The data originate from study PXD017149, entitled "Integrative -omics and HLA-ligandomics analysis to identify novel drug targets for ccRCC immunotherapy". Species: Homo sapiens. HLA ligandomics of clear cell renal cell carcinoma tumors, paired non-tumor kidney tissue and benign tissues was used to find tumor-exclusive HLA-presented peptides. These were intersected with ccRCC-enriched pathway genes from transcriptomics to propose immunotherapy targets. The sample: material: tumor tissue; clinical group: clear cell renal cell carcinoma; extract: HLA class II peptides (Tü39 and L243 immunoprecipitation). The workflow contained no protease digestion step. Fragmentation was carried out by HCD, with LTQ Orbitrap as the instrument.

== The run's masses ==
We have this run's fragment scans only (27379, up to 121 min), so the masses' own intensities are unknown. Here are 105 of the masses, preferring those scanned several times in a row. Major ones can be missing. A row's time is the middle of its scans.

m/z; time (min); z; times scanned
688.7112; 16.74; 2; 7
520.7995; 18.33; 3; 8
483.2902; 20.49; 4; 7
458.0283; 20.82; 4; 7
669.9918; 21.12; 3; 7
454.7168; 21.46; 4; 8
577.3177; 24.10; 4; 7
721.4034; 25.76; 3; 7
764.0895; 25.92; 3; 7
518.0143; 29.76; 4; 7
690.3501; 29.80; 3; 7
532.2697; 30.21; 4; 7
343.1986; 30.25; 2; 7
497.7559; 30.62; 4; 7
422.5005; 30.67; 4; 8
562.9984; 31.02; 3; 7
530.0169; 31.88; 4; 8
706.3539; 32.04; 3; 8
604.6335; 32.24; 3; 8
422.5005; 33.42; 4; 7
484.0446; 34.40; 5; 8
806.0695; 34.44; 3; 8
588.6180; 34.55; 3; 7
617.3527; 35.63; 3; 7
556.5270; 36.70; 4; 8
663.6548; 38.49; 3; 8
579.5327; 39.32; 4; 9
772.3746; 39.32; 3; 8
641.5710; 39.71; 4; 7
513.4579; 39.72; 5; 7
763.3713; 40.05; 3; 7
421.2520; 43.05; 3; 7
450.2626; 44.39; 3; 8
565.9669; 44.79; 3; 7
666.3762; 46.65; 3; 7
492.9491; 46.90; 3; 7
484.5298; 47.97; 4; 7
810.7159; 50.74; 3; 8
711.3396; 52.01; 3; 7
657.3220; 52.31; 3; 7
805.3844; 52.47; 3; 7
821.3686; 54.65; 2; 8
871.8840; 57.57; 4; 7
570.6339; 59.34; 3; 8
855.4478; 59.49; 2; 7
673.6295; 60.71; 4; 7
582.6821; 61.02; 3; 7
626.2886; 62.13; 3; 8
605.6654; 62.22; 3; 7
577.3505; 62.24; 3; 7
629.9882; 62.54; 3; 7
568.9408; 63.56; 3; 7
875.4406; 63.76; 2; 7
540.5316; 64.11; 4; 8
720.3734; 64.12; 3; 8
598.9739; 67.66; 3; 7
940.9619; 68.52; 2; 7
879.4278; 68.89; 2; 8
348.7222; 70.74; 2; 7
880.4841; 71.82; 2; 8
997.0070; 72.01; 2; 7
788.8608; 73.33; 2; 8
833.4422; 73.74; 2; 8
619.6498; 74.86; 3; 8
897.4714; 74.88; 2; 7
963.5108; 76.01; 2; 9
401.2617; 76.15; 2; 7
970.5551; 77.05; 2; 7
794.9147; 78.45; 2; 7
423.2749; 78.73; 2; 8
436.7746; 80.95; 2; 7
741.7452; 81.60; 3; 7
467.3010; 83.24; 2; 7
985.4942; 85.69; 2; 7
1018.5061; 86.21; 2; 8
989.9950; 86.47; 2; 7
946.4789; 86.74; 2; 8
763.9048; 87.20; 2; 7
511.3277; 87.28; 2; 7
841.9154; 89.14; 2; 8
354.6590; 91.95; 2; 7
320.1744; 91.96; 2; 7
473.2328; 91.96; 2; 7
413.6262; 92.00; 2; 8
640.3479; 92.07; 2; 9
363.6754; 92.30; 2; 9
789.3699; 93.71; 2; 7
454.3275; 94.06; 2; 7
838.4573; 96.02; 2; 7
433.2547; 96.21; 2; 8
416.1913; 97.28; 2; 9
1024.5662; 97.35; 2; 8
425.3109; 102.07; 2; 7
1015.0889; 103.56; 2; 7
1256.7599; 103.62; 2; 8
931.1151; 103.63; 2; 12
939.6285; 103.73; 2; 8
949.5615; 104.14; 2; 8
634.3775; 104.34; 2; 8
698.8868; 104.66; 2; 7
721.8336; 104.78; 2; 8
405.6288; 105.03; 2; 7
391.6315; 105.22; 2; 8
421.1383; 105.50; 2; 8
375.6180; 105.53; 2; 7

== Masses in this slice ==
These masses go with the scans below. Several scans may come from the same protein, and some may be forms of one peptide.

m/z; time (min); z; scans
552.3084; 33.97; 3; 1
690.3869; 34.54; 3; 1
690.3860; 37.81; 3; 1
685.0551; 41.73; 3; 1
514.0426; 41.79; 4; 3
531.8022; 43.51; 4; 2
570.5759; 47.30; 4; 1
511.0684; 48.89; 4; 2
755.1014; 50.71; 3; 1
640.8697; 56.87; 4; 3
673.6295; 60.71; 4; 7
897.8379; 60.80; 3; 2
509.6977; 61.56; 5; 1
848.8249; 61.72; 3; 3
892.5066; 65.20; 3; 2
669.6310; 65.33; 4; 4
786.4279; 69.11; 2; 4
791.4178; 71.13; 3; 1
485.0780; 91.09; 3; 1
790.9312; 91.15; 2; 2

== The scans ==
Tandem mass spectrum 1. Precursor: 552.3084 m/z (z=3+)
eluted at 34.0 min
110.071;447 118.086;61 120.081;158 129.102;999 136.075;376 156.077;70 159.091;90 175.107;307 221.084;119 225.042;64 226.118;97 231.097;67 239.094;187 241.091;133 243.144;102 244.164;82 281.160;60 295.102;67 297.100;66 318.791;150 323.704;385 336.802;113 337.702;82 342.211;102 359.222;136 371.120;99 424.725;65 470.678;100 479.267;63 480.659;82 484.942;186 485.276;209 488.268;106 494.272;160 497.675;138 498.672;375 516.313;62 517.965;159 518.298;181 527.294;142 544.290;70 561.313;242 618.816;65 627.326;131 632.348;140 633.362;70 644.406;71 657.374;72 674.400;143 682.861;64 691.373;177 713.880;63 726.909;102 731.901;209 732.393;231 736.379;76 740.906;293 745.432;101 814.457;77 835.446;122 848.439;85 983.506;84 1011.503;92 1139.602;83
Likeliest peptide: KRFEIACYKNKVVG
Confidence: 99%
What each peak is: Imm-Y 136.075; y2 175.107; b12++ 740.906; b4 561.313; b12-NH3++ 732.393; b12-H2O++ 731.901; b11++ 691.373; Imm-F 120.081; b5 674.400; b10++ 627.326; internal NKV 342.211; b6 745.432; b8 1011.503; b7 848.439; a8 983.506; b9 1139.602; b5++ 337.702; b5-NH3 657.374; y6 644.406; b4-NH3 544.290; b10-NH3++ 618.816; b7++ 424.725; b11-NH3++ 682.861; y5 516.313; b4++ 281.160

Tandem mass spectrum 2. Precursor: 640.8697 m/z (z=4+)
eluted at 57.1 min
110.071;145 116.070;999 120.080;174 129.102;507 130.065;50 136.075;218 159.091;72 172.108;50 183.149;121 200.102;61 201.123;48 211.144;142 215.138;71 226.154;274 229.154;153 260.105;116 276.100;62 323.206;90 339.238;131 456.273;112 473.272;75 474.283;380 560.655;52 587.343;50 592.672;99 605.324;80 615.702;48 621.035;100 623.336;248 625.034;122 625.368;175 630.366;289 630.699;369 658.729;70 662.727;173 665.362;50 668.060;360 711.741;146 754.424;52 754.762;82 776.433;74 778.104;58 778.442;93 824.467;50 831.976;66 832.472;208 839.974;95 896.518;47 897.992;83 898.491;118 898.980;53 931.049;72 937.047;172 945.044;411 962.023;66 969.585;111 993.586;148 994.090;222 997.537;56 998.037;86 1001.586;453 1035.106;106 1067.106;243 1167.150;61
Likeliest peptide: LPKPPKPVSKM[Oxidation]RMATPLLMQALP
Confidence: 30%
Next best: LPKPPKPVSKMRM[Oxidation]ATPLLMQALP [30%]; LPKPPKPVSKMRMATPLLM[Oxidation]QALP [25%]
The doubt is over which residue is modified.
What each peak is for the first candidate: y1 116.070; b18++ 1001.586; b17++ 945.044; b17+++ iso1 630.699; b18+++ 668.060; b17+++ 630.366; b19++ 1067.106; y2 229.154; b19+++ 711.741; b2 211.144; b3 339.238; a2 183.149; b16+++ 592.672; b15++ 839.974; b21+++ iso1 778.442; internal PKP 323.206; b20+++ iso1 754.762; y21-NH3++ 1167.150; b21+++ 778.104; b20+++ 754.424

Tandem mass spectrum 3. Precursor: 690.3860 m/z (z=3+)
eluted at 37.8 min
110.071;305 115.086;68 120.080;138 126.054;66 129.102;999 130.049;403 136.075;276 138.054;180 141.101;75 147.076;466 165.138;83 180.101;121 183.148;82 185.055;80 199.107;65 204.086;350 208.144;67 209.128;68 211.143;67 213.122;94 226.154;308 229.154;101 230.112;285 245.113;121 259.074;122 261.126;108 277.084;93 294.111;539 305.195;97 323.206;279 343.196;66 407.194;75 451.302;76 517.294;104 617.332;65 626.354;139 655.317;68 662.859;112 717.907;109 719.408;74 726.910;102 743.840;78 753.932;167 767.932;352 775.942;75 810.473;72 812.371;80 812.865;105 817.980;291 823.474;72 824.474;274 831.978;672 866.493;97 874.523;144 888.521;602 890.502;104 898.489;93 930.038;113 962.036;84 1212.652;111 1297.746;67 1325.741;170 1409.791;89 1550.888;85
Likeliest peptide: KPPKPVSKMRMATPLLM[Oxidation]Q
Confidence: 90%
What each peak is: b15++ 831.978; b16++ 888.521; y2 294.111; y1 147.076; y1-NH3 130.049; b2 226.154; y2-CH4SO 230.112; b3 323.206; b13-H2O++ 717.907; b13++ 726.910; b3-H2O 305.195; y2-NH3 277.084; b17++ 962.036; b4 451.302; y3 407.194; b2-NH3 209.128; b2-H2O 208.144; y3-CH4SO 343.196; y5 617.332

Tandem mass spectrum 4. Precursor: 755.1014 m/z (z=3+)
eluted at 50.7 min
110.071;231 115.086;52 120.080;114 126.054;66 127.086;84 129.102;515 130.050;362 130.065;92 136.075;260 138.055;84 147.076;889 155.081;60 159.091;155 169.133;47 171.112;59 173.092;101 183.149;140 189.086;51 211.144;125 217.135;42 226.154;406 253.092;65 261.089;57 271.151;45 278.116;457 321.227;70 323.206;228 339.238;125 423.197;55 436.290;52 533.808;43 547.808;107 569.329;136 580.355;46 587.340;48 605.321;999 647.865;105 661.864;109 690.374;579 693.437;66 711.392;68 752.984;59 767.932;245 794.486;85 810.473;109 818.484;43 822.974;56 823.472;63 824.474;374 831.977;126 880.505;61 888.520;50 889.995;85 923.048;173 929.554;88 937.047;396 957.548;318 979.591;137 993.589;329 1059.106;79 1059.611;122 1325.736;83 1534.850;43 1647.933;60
Likeliest peptide: LPKPPKPVSKMRMATPLLMQ
Confidence: 90%
What each peak is: y1 147.076; y2 278.116; b17++ 937.047; y1-NH3 130.050; b18++ 993.589; internal PKP 323.206; a2 183.149; b15++ 831.977; b2 211.144; b3 339.238; b19++ iso1 1059.611; b19++ 1059.106; b3-H2O 321.227; b15-NH3++ 823.472; b16++ 880.505; y2-NH3 261.089; b15-H2O++ 822.974; b4 436.290

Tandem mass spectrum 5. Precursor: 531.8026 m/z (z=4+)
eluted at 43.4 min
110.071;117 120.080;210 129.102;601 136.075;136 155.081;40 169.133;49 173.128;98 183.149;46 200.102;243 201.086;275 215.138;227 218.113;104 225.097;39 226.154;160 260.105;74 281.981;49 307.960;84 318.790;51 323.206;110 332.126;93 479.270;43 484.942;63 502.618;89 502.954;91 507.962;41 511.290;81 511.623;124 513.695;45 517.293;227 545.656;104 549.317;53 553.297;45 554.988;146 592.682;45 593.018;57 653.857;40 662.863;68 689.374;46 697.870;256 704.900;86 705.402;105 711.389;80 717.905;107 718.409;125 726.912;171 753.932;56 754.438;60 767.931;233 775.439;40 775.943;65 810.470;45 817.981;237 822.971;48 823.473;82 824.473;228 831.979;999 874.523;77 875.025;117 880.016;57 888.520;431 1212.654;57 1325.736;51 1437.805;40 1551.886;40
Relative to scan 3, this peptide measures about 55.05 Da heavier. Recurring here: that scan's b2, b3, b13++, b15++ and b16++.
Likeliest peptide: KPPKPVSKMRMATPLLMQA
Confidence: 90%
What each peak is: b15++ 831.979; b16++ 888.520; y2-NH3 201.086; y2-H2O 200.102; b14+++ 517.293; b13++ 726.912; b2 226.154; b15+++ 554.988; b13-H2O++ iso1 718.409; b3 323.206; b13-H2O++ 717.905; y2 218.113; y3-NH3 332.126; b15-H2O++ iso1 823.473; internal MQ 260.105; b14++ iso1 775.943; b13+++ 484.942; b16+++ iso1 593.018; b15-H2O++ 822.971; b16+++ 592.682; b14++ 775.439

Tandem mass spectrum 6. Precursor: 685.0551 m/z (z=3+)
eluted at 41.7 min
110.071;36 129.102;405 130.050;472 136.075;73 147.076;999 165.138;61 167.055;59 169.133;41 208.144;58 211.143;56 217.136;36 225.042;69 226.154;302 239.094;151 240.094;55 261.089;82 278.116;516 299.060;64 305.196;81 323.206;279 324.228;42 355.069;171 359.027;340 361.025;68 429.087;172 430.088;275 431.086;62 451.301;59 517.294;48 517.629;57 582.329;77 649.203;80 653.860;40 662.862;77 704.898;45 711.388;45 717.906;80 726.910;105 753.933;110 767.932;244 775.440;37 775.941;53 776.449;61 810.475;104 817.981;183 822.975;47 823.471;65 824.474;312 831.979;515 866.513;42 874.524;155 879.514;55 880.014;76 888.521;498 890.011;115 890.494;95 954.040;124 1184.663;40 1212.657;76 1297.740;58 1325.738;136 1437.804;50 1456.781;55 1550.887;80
Against scan 3, this peptide measures about 15.99 Da lighter. Shared peaks include scan 3's b2, b3, b4, b13++, b15++, b16++ and y1. Shifted by that mass, divided by the ion's charge: scan 3's b17++ to 954.040, y2 to 278.116.
Likeliest peptide: KPPKPVSKMRMATPLLMQ
Confidence: 90%
What each peak is: y1 147.076; y2 278.116; b15++ 831.979; b16++ 888.521; y1-NH3 130.050; b2 226.154; b3 323.206; b17++ 954.040; b13++ 726.910; y2-NH3 261.089; b3-H2O 305.196; b13-H2O++ 717.906; b16-NH3++ 880.014; b15-NH3++ 823.471; b14++ iso2 776.449; b4 451.301; b2-H2O 208.144; internal PL 211.143; b16-H2O++ 879.514; b14++ iso1 775.941; b15-H2O++ 822.975; internal PLL 324.228; b14++ 775.440

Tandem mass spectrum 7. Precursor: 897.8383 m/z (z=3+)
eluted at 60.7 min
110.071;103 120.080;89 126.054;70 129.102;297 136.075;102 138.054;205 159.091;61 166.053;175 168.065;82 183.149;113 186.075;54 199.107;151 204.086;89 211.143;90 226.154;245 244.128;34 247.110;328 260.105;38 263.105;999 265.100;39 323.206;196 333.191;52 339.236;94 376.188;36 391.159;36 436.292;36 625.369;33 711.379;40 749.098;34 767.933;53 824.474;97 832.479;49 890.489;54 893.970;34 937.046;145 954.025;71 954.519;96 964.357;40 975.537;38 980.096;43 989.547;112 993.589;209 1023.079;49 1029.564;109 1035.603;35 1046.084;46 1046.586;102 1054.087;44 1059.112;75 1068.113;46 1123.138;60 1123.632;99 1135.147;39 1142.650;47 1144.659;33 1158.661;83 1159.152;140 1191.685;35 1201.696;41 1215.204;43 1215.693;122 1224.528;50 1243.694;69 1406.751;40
Relative to scan 4, this peptide measures about 428.21 Da heavier. Shared peaks include that scan's b2, b3, b4, b17++, b18++ and b19++.
Likeliest peptide: LPKPPKPVSKMRMATPLLMQALPM[Oxidation]
Confidence: 90%
What each peak is: y2 263.105; b18++ 993.589; internal PKP 323.206; y1 166.053; y2-CH4SO 199.107; b17++ 937.046; a2 183.149; b20++ iso1 1123.632; b3 339.236; b2 211.143; b21++ 1158.661; b19++ 1059.112; b20++ 1123.138; b22++ 1215.204; y3 376.188; b4 436.292

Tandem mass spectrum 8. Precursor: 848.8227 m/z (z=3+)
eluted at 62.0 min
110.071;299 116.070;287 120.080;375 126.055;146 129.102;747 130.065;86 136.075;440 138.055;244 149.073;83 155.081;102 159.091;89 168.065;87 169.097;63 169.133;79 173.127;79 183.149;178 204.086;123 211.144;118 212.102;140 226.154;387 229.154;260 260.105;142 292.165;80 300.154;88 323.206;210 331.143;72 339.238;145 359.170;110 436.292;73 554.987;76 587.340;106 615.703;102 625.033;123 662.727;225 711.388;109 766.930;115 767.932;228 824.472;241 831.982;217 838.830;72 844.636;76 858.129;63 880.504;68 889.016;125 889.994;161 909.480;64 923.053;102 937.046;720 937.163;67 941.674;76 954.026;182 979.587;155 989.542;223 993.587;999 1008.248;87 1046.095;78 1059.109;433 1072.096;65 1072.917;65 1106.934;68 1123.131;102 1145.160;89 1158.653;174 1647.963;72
Against scan 4, this peptide measures about 281.16 Da heavier. The peaks in common include scan 4's b2, b3, b4, b15++, b16++, b17++, b18++ and b19++.
Likeliest peptide: LPKPPKPVSKMRMATPLLMQALP
Confidence: 99%
What each peak is: b18++ 993.587; b17++ 937.046; b19++ 1059.109; y1 116.070; y2 229.154; b15++ 831.982; internal PKP 323.206; a2 183.149; b21++ 1158.653; b3 339.238; b2 211.144; b20++ 1123.131; b4 436.292; internal MQA 331.143; b16++ 880.504

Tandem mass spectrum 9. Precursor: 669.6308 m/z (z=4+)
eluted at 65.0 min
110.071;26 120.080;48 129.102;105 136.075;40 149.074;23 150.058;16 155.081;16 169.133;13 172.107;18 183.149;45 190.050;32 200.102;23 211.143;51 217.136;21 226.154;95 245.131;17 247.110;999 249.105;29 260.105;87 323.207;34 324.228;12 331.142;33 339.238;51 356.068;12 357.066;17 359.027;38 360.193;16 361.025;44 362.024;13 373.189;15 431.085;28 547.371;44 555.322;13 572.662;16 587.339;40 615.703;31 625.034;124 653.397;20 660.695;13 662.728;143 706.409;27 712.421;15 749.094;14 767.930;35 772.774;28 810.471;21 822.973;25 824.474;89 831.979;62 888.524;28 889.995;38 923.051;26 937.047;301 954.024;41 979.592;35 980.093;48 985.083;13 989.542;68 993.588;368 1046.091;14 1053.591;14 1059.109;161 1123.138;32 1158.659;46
Against scan 7, the neutral mass is about 16.00 Da lighter. Recurring here: scan 7's b2, b3, b17++, b18++, b19++, b20++ and b21++. Shifted by that mass: that scan's y1 to 150.058, y2 to 247.110, y3 to 360.193.
Likeliest peptide: LPKPPKPVSKMRMATPLLMQALPM
Confidence: 90%
What each peak is: y2 247.110; b18++ 993.588; b17++ 937.047; b19++ 1059.109; b18+++ 662.728; b17+++ 625.034; internal PK 226.154; internal MQ 260.105; b15++ 831.979; b3 339.238; b2 211.143; b21++ 1158.659; a2 183.149; b16+++ 587.339; internal PKP 323.207; internal MQA 331.142; b20++ 1123.138; b21+++ 772.774; b19+++ 706.409; b15-H2O++ 822.973; internal QA 200.102; b22+++ 810.471; internal LM-CO 217.136; internal QA-CO 172.107; internal LM 245.131; y3 360.193; y1 150.058; internal LMQ 373.189; b20+++ 749.094; b18-NH3++ 985.083; internal PLL 324.228

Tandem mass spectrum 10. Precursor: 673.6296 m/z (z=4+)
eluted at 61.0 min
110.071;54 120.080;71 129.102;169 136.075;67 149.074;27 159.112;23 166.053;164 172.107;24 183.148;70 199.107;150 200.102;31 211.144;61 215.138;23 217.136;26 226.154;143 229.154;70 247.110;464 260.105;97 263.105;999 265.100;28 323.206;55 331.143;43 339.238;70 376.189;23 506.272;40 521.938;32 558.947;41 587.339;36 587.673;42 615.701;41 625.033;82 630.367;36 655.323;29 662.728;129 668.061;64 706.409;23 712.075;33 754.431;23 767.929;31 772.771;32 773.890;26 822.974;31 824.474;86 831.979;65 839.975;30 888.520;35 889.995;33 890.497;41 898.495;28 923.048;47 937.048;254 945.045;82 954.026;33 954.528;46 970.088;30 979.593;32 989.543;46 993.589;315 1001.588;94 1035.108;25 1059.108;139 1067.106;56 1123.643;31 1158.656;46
The same neutral mass as scan 7, in a different charge state and at about the same time. Recurring here: that scan's b3, b17++, b18++, b19++, b21++, y1, y2 and y3.
Likeliest peptide: LPKPPKPVSKMRMATPLLMQALPM[Oxidation]
Confidence: 90%
What each peak is: y2 263.105; b18++ 993.589; b17++ 937.048; y1 166.053; y2-CH4SO 199.107; internal PK 226.154; b19++ 1059.108; b18+++ 662.728; internal MQ 260.105; b17+++ 625.033; a2 183.148; b3 339.238; b15++ 831.979; b2 211.144; internal PKP 323.206; b21++ 1158.656; internal MQA 331.143; b16+++ iso1 587.673; b16+++ 587.339; b21+++ 772.771; internal QA 200.102; b15-H2O++ 822.974; internal QA-CO 172.107; y3 376.189; b19+++ 706.409

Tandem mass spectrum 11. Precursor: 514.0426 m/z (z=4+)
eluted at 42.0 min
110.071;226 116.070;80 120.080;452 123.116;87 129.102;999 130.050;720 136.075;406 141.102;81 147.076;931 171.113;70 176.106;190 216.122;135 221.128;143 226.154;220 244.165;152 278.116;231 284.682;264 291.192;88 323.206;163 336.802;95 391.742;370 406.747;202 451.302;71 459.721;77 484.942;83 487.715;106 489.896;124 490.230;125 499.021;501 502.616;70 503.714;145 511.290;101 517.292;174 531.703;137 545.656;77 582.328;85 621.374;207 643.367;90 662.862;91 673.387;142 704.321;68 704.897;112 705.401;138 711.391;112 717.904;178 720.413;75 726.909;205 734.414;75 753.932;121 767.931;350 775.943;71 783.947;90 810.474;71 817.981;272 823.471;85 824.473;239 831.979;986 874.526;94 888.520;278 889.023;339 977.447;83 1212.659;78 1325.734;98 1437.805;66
The same neutral mass as scan 6, in a different charge state and at about the same time. The peaks in common include scan 6's b2, b3, b4, b13++, b15++, b16++, y1 and y2.
Likeliest peptide: KPPKPVSKMRMATPLLMQ
Confidence: 90%
What each peak is: b15++ 831.979; y1 147.076; y1-NH3 130.050; b16++ iso1 889.023; b16++ 888.520; y2 278.116; b2 226.154; b13++ 726.909; b13-H2O++ 717.904; b14+++ 517.292; b3 323.206; b15-NH3++ 823.471; b13+++ 484.942; b4 451.302

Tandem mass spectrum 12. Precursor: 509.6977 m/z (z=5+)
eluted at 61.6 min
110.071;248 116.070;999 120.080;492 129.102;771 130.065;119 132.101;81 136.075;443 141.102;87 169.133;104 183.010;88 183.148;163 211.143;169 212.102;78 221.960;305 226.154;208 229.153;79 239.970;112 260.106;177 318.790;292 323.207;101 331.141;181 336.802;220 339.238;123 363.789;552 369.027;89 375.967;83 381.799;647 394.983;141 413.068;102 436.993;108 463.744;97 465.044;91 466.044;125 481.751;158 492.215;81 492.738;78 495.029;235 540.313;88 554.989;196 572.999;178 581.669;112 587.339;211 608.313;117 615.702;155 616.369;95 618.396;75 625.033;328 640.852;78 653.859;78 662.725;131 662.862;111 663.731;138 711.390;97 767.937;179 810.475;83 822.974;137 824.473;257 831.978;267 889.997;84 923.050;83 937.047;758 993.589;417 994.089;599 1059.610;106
The same neutral mass as scan 8, in a different charge state and at about the same time. Shared peaks include scan 8's b2, b3, b15++, b17++, b18++, y1 and y2.
Likeliest peptide: LPKPPKPVSKMRMATPLLMQALP
Confidence: 90%
What each peak is: y1 116.070; b17++ 937.047; b18++ iso1 994.089; b18++ 993.589; b17+++ 625.033; b15++ 831.978; b16+++ 587.339; b15+++ 554.989; internal MQA 331.141; b2 211.143; a2 183.148; b15-H2O++ 822.974; b18+++ 662.725; b3 339.238; y12-NH3++ 662.862; internal PKP 323.207; b22+++ 810.475; y2 229.153

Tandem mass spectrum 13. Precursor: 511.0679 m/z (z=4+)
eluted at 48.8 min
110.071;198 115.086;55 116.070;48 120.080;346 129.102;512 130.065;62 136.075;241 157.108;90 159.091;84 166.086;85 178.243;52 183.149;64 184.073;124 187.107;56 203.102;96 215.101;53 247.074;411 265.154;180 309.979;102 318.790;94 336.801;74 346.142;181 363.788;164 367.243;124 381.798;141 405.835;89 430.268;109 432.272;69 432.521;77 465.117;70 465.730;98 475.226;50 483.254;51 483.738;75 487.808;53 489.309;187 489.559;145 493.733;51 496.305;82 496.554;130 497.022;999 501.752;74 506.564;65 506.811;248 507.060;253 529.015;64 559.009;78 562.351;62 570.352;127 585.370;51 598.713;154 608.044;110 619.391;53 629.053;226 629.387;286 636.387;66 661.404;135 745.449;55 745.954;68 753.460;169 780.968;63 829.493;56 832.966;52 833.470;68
Likeliest peptide: RPLPAGGRLTLRPALRLPS
Confidence: 90%
What each peak is: y18+++ iso1 629.387; precursor-NH3++++ iso1 507.060; precursor-NH3++++ 506.811; y18+++ 629.053; y7 753.460; b3 367.243; b12+++ 430.268; y2 203.102; y16+++ 559.009; y14-NH3++ iso1 745.954; b12-NH3++ 636.387; precursor-H2O++++ 506.564; y15-NH3++ 780.968; y10++ 562.351; y16-NH3++ 829.493; y14-NH3++ 745.449; y5 585.370

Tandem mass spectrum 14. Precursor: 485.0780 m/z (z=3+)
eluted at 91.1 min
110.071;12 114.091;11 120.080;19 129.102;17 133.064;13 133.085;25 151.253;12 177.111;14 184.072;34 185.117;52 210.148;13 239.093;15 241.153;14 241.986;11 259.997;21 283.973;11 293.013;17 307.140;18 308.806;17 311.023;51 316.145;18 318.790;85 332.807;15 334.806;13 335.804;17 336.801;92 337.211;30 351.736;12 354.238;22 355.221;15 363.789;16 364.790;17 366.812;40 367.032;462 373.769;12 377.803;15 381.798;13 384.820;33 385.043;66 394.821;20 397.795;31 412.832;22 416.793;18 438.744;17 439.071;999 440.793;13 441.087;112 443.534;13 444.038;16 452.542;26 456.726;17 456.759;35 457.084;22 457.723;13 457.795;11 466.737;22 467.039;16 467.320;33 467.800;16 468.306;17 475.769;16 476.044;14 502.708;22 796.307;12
Likeliest peptide: unassigned

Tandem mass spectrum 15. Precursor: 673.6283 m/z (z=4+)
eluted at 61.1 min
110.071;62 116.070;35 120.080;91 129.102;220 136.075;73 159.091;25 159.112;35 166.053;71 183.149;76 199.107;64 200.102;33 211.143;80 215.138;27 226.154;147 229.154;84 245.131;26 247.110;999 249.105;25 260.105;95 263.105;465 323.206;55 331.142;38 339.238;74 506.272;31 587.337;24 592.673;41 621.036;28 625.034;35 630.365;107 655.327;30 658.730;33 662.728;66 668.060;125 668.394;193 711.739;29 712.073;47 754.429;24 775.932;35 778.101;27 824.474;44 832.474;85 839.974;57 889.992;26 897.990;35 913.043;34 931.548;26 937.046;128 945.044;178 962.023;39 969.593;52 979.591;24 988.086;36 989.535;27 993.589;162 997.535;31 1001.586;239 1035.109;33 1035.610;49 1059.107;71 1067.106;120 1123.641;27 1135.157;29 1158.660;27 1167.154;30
Likeliest peptide: LPKPPKPVSKMRMATPLLMQALPM[Oxidation]
Confidence: 45%
Next best: LPKPPKPVSKMRM[Oxidation]ATPLLMQALPM [20%]; LPKPPKPVSKM[Oxidation]RMATPLLMQALPM [20%]
The doubt is over which residue is modified.
What each peak is for the first candidate: y2 263.105; b18++ 993.589; b17++ 937.046; b2 211.143; a2 183.149; b3 339.238; y1 166.053; b19++ 1059.107; b18+++ 662.728; y2-CH4SO 199.107; internal PKP 323.206; internal MQA 331.142; b17+++ 625.034; b21++ 1158.660; b16+++ 587.337

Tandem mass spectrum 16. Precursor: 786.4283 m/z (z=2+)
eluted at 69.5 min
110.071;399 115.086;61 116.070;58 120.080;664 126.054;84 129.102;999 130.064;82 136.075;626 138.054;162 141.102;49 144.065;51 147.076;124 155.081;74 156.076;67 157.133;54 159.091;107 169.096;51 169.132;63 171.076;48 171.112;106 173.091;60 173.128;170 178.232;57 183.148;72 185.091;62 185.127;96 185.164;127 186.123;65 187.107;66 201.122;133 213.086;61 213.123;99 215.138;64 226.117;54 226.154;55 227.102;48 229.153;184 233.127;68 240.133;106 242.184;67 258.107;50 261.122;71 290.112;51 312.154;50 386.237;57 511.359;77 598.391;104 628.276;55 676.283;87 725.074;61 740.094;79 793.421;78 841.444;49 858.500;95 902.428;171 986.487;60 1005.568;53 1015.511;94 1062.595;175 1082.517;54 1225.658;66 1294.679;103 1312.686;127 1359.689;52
Likeliest peptide: VLKGISPYFGYSIAG
Confidence: 99%
What each peak is: Imm-F 120.080; Imm-Y 136.075; b10 1062.595; a2 185.164; b12 1312.686; y2 147.076; b6 598.391; b12-H2O 1294.679; b8 858.500; b5 511.359; b11 1225.658; internal KGIS 386.237; internal PYFGY 628.276; b9 1005.568; y13 1359.689

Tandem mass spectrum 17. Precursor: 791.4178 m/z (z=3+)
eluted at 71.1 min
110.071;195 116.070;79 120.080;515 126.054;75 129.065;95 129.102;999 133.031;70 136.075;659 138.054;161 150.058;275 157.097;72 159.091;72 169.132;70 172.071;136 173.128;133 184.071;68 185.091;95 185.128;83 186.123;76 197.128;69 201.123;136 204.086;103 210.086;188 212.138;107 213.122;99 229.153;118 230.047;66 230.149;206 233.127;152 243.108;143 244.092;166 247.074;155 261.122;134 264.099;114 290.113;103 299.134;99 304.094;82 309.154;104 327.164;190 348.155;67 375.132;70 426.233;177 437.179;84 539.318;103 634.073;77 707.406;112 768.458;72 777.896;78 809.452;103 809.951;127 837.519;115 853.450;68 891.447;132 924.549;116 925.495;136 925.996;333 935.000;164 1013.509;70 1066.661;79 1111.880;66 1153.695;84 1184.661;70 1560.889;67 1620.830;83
Likeliest peptide: TKPTQVLKGISPYFGYSIAGNM
Confidence: 90%
What each peak is: Imm-Y 136.075; Imm-F 120.080; y1 150.058; b2 230.149; internal PTQ 327.164; internal PTQV 426.233; y2-NH3 247.074; internal AGN 243.108; b17-H2O++ 925.495; b15++ iso1 809.951; y2 264.099; b13++ 707.406; b2-H2O 212.138; internal PTQ-H2O 309.154; internal PTQVL 539.318; b15++ 809.452; b2-NH3 213.122; b11 1153.695; y3-NH3 304.094; b10 1066.661; b7 768.458; y4-NH3 375.132; internal SPY 348.155

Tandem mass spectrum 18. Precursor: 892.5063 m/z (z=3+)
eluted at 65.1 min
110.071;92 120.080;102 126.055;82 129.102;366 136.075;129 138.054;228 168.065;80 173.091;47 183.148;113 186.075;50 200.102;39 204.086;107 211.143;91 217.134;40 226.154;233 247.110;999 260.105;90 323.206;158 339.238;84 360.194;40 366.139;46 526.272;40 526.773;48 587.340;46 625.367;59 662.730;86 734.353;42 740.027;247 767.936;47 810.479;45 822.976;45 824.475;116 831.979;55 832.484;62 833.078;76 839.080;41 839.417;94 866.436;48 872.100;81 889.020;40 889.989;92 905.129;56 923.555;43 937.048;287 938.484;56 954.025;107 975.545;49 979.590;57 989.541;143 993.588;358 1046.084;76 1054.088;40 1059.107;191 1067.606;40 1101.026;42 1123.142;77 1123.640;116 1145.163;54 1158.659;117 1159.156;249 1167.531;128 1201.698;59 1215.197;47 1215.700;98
The same neutral mass as scan 9, in a different charge state and at about the same time. Recurring here: that scan's b15++, b17++, b18++, b19++, b20++, b21++, y2 and y3.
Likeliest peptide: LPKPPKPVSKMRMATPLLMQALPM
Confidence: 90%
What each peak is: y2 247.110; b18++ 993.588; b17++ 937.048; b21++ iso1 1159.156; b19++ 1059.107; internal PKP 323.206; b21++ 1158.659; b20++ iso1 1123.640; a2 183.148; b22++ iso1 1215.700; b2 211.143; b3 339.238; b20++ 1123.142; b15++ iso1 832.484; b15++ 831.979; b22++ 1215.197; b15-H2O++ 822.976; y3 360.194

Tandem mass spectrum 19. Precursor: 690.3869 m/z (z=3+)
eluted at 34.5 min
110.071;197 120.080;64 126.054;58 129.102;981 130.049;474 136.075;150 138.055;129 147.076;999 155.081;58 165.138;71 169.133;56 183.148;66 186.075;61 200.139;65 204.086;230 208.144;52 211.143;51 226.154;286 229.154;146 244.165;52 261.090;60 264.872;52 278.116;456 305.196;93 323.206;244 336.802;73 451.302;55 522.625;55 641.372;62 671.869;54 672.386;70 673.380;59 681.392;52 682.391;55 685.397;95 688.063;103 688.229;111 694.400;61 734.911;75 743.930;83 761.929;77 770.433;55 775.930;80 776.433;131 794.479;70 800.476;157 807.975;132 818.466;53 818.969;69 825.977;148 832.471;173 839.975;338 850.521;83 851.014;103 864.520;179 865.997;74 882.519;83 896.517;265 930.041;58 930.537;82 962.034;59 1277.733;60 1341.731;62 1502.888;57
Likeliest peptide: KPPKPVSKM[Oxidation]RMATPLLMQ
Confidence: 45%
Next best: KPPKPVSKMRM[Oxidation]ATPLLMQ [45%]
The doubt is over which residue is modified.
What each peak is for the first candidate: y1 147.076; y1-NH3 130.049; y2 278.116; b15++ 839.975; b2 226.154; b16++ 896.517; b3 323.206; b3-H2O 305.196; b13++ 734.911; y2-NH3 261.090; b17++ 962.034; b4 451.302; b2-H2O 208.144

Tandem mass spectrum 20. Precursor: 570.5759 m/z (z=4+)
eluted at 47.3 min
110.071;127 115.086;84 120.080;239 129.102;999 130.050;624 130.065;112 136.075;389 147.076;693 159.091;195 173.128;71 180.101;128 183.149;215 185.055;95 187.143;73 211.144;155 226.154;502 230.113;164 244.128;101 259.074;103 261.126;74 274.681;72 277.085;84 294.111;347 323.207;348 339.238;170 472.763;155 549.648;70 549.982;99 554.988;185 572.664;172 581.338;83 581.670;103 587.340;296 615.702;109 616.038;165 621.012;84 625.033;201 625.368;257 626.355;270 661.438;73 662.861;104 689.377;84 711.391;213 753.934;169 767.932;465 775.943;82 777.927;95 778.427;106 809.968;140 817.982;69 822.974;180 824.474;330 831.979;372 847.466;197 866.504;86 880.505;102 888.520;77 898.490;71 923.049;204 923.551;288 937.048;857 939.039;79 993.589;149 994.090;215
Relative to scan 4, this peptide measures about 15.99 Da heavier. Recurring here: that scan's b2, b3, b15++, b16++, b17++, b18++ and y1. Shifted by that mass: that scan's y2 to 294.111.
Likeliest peptide: LPKPPKPVSKMRMATPLLM[Oxidation]Q
Confidence: 90%
What each peak is: b17++ 937.048; y1 147.076; y1-NH3 130.050; b15++ 831.979; internal PKP 323.207; y2 294.111; b16+++ 587.340; b17+++ iso1 625.368; a2 183.149; b18++ iso1 994.090; b17+++ 625.033; b15+++ 554.988; b15-H2O++ 822.974; b3 339.238; y2-CH4SO 230.113; b2 211.144; b18++ 993.589; b16++ 880.505; y2-NH3 277.085; b6 661.438

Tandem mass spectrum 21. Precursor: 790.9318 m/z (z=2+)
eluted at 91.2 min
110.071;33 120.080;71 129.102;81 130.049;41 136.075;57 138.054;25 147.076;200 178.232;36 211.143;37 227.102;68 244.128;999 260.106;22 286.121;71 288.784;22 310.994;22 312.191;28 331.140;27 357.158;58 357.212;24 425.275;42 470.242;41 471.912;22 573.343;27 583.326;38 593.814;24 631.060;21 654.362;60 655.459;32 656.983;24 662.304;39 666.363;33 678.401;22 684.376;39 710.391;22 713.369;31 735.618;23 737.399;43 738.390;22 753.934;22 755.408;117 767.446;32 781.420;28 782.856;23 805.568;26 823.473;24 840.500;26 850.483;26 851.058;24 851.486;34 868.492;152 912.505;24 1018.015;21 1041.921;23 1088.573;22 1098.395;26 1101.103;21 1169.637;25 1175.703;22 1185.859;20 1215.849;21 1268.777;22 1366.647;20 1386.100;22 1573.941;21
Likeliest peptide: TPLLMQALPMGALPQ
Confidence: 99%
What each peak is: y2 244.128; y1 147.076; b8 868.492; b7 755.408; internal PMG 286.121; y2-NH3 227.102; internal PLLMQA 654.362; internal PMGA 357.158; b7-H2O 737.399; b4 425.275; internal PMGAL 470.242; y1-NH3 130.049; b6 684.376; internal PLLMQ 583.326; internal PL 211.143; b6-H2O 666.363; y7 713.369; b3 312.191; internal MQA 331.140; a8 840.500; b8-H2O 850.483; y3 357.212; b7-NH3 738.390; internal MQ 260.106

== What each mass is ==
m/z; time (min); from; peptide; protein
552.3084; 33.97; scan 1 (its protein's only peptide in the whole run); KRFEIACYKNKVVG; SBDS (rests on one peptide)
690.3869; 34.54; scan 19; KPPKPVSKM[Oxidation]RMATPLLMQ (site uncertain); CD74
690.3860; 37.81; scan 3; KPPKPVSKMRMATPLLM[Oxidation]Q; CD74
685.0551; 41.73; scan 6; KPPKPVSKMRMATPLLMQ; CD74
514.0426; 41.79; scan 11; KPPKPVSKMRMATPLLMQ; CD74
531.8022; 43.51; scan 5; KPPKPVSKMRMATPLLMQA; CD74
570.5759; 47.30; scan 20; LPKPPKPVSKMRMATPLLM[Oxidation]Q; CD74
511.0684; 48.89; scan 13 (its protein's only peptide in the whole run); RPLPAGGRLTLRPALRLPS; IDUA (rests on one peptide)
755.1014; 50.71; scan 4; LPKPPKPVSKMRMATPLLMQ; CD74
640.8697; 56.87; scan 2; LPKPPKPVSKM[Oxidation]RMATPLLMQALP (site uncertain); CD74
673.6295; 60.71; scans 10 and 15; LPKPPKPVSKMRMATPLLMQALPM[Oxidation]; CD74
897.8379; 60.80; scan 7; LPKPPKPVSKMRMATPLLMQALPM[Oxidation]; CD74
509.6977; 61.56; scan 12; LPKPPKPVSKMRMATPLLMQALP; CD74
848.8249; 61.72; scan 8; LPKPPKPVSKMRMATPLLMQALP; CD74
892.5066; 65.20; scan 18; LPKPPKPVSKMRMATPLLMQALPM; CD74
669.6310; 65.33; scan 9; LPKPPKPVSKMRMATPLLMQALPM; CD74
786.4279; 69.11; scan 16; VLKGISPYFGYSIAG; ITGA6
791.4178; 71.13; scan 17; TKPTQVLKGISPYFGYSIAGNM; ITGA6
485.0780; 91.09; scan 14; unknown; -
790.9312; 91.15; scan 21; TPLLMQALPMGALPQ; CD74

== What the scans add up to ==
- Scans 2, 3, 4, 5, 6, 7, 8, 9, 10, 11, 12, 15, 18, 19, 20 and 21: 6 peptides of HLA class II histocompatibility antigen gamma chain (CD74, P04233). These scans cover residues 97-125 of its 296 residues.
- Scans 16 and 17: 2 peptides of Integrin alpha-6 (ITGA6, P23229). These scans cover residues 458-479 of its 1130 residues.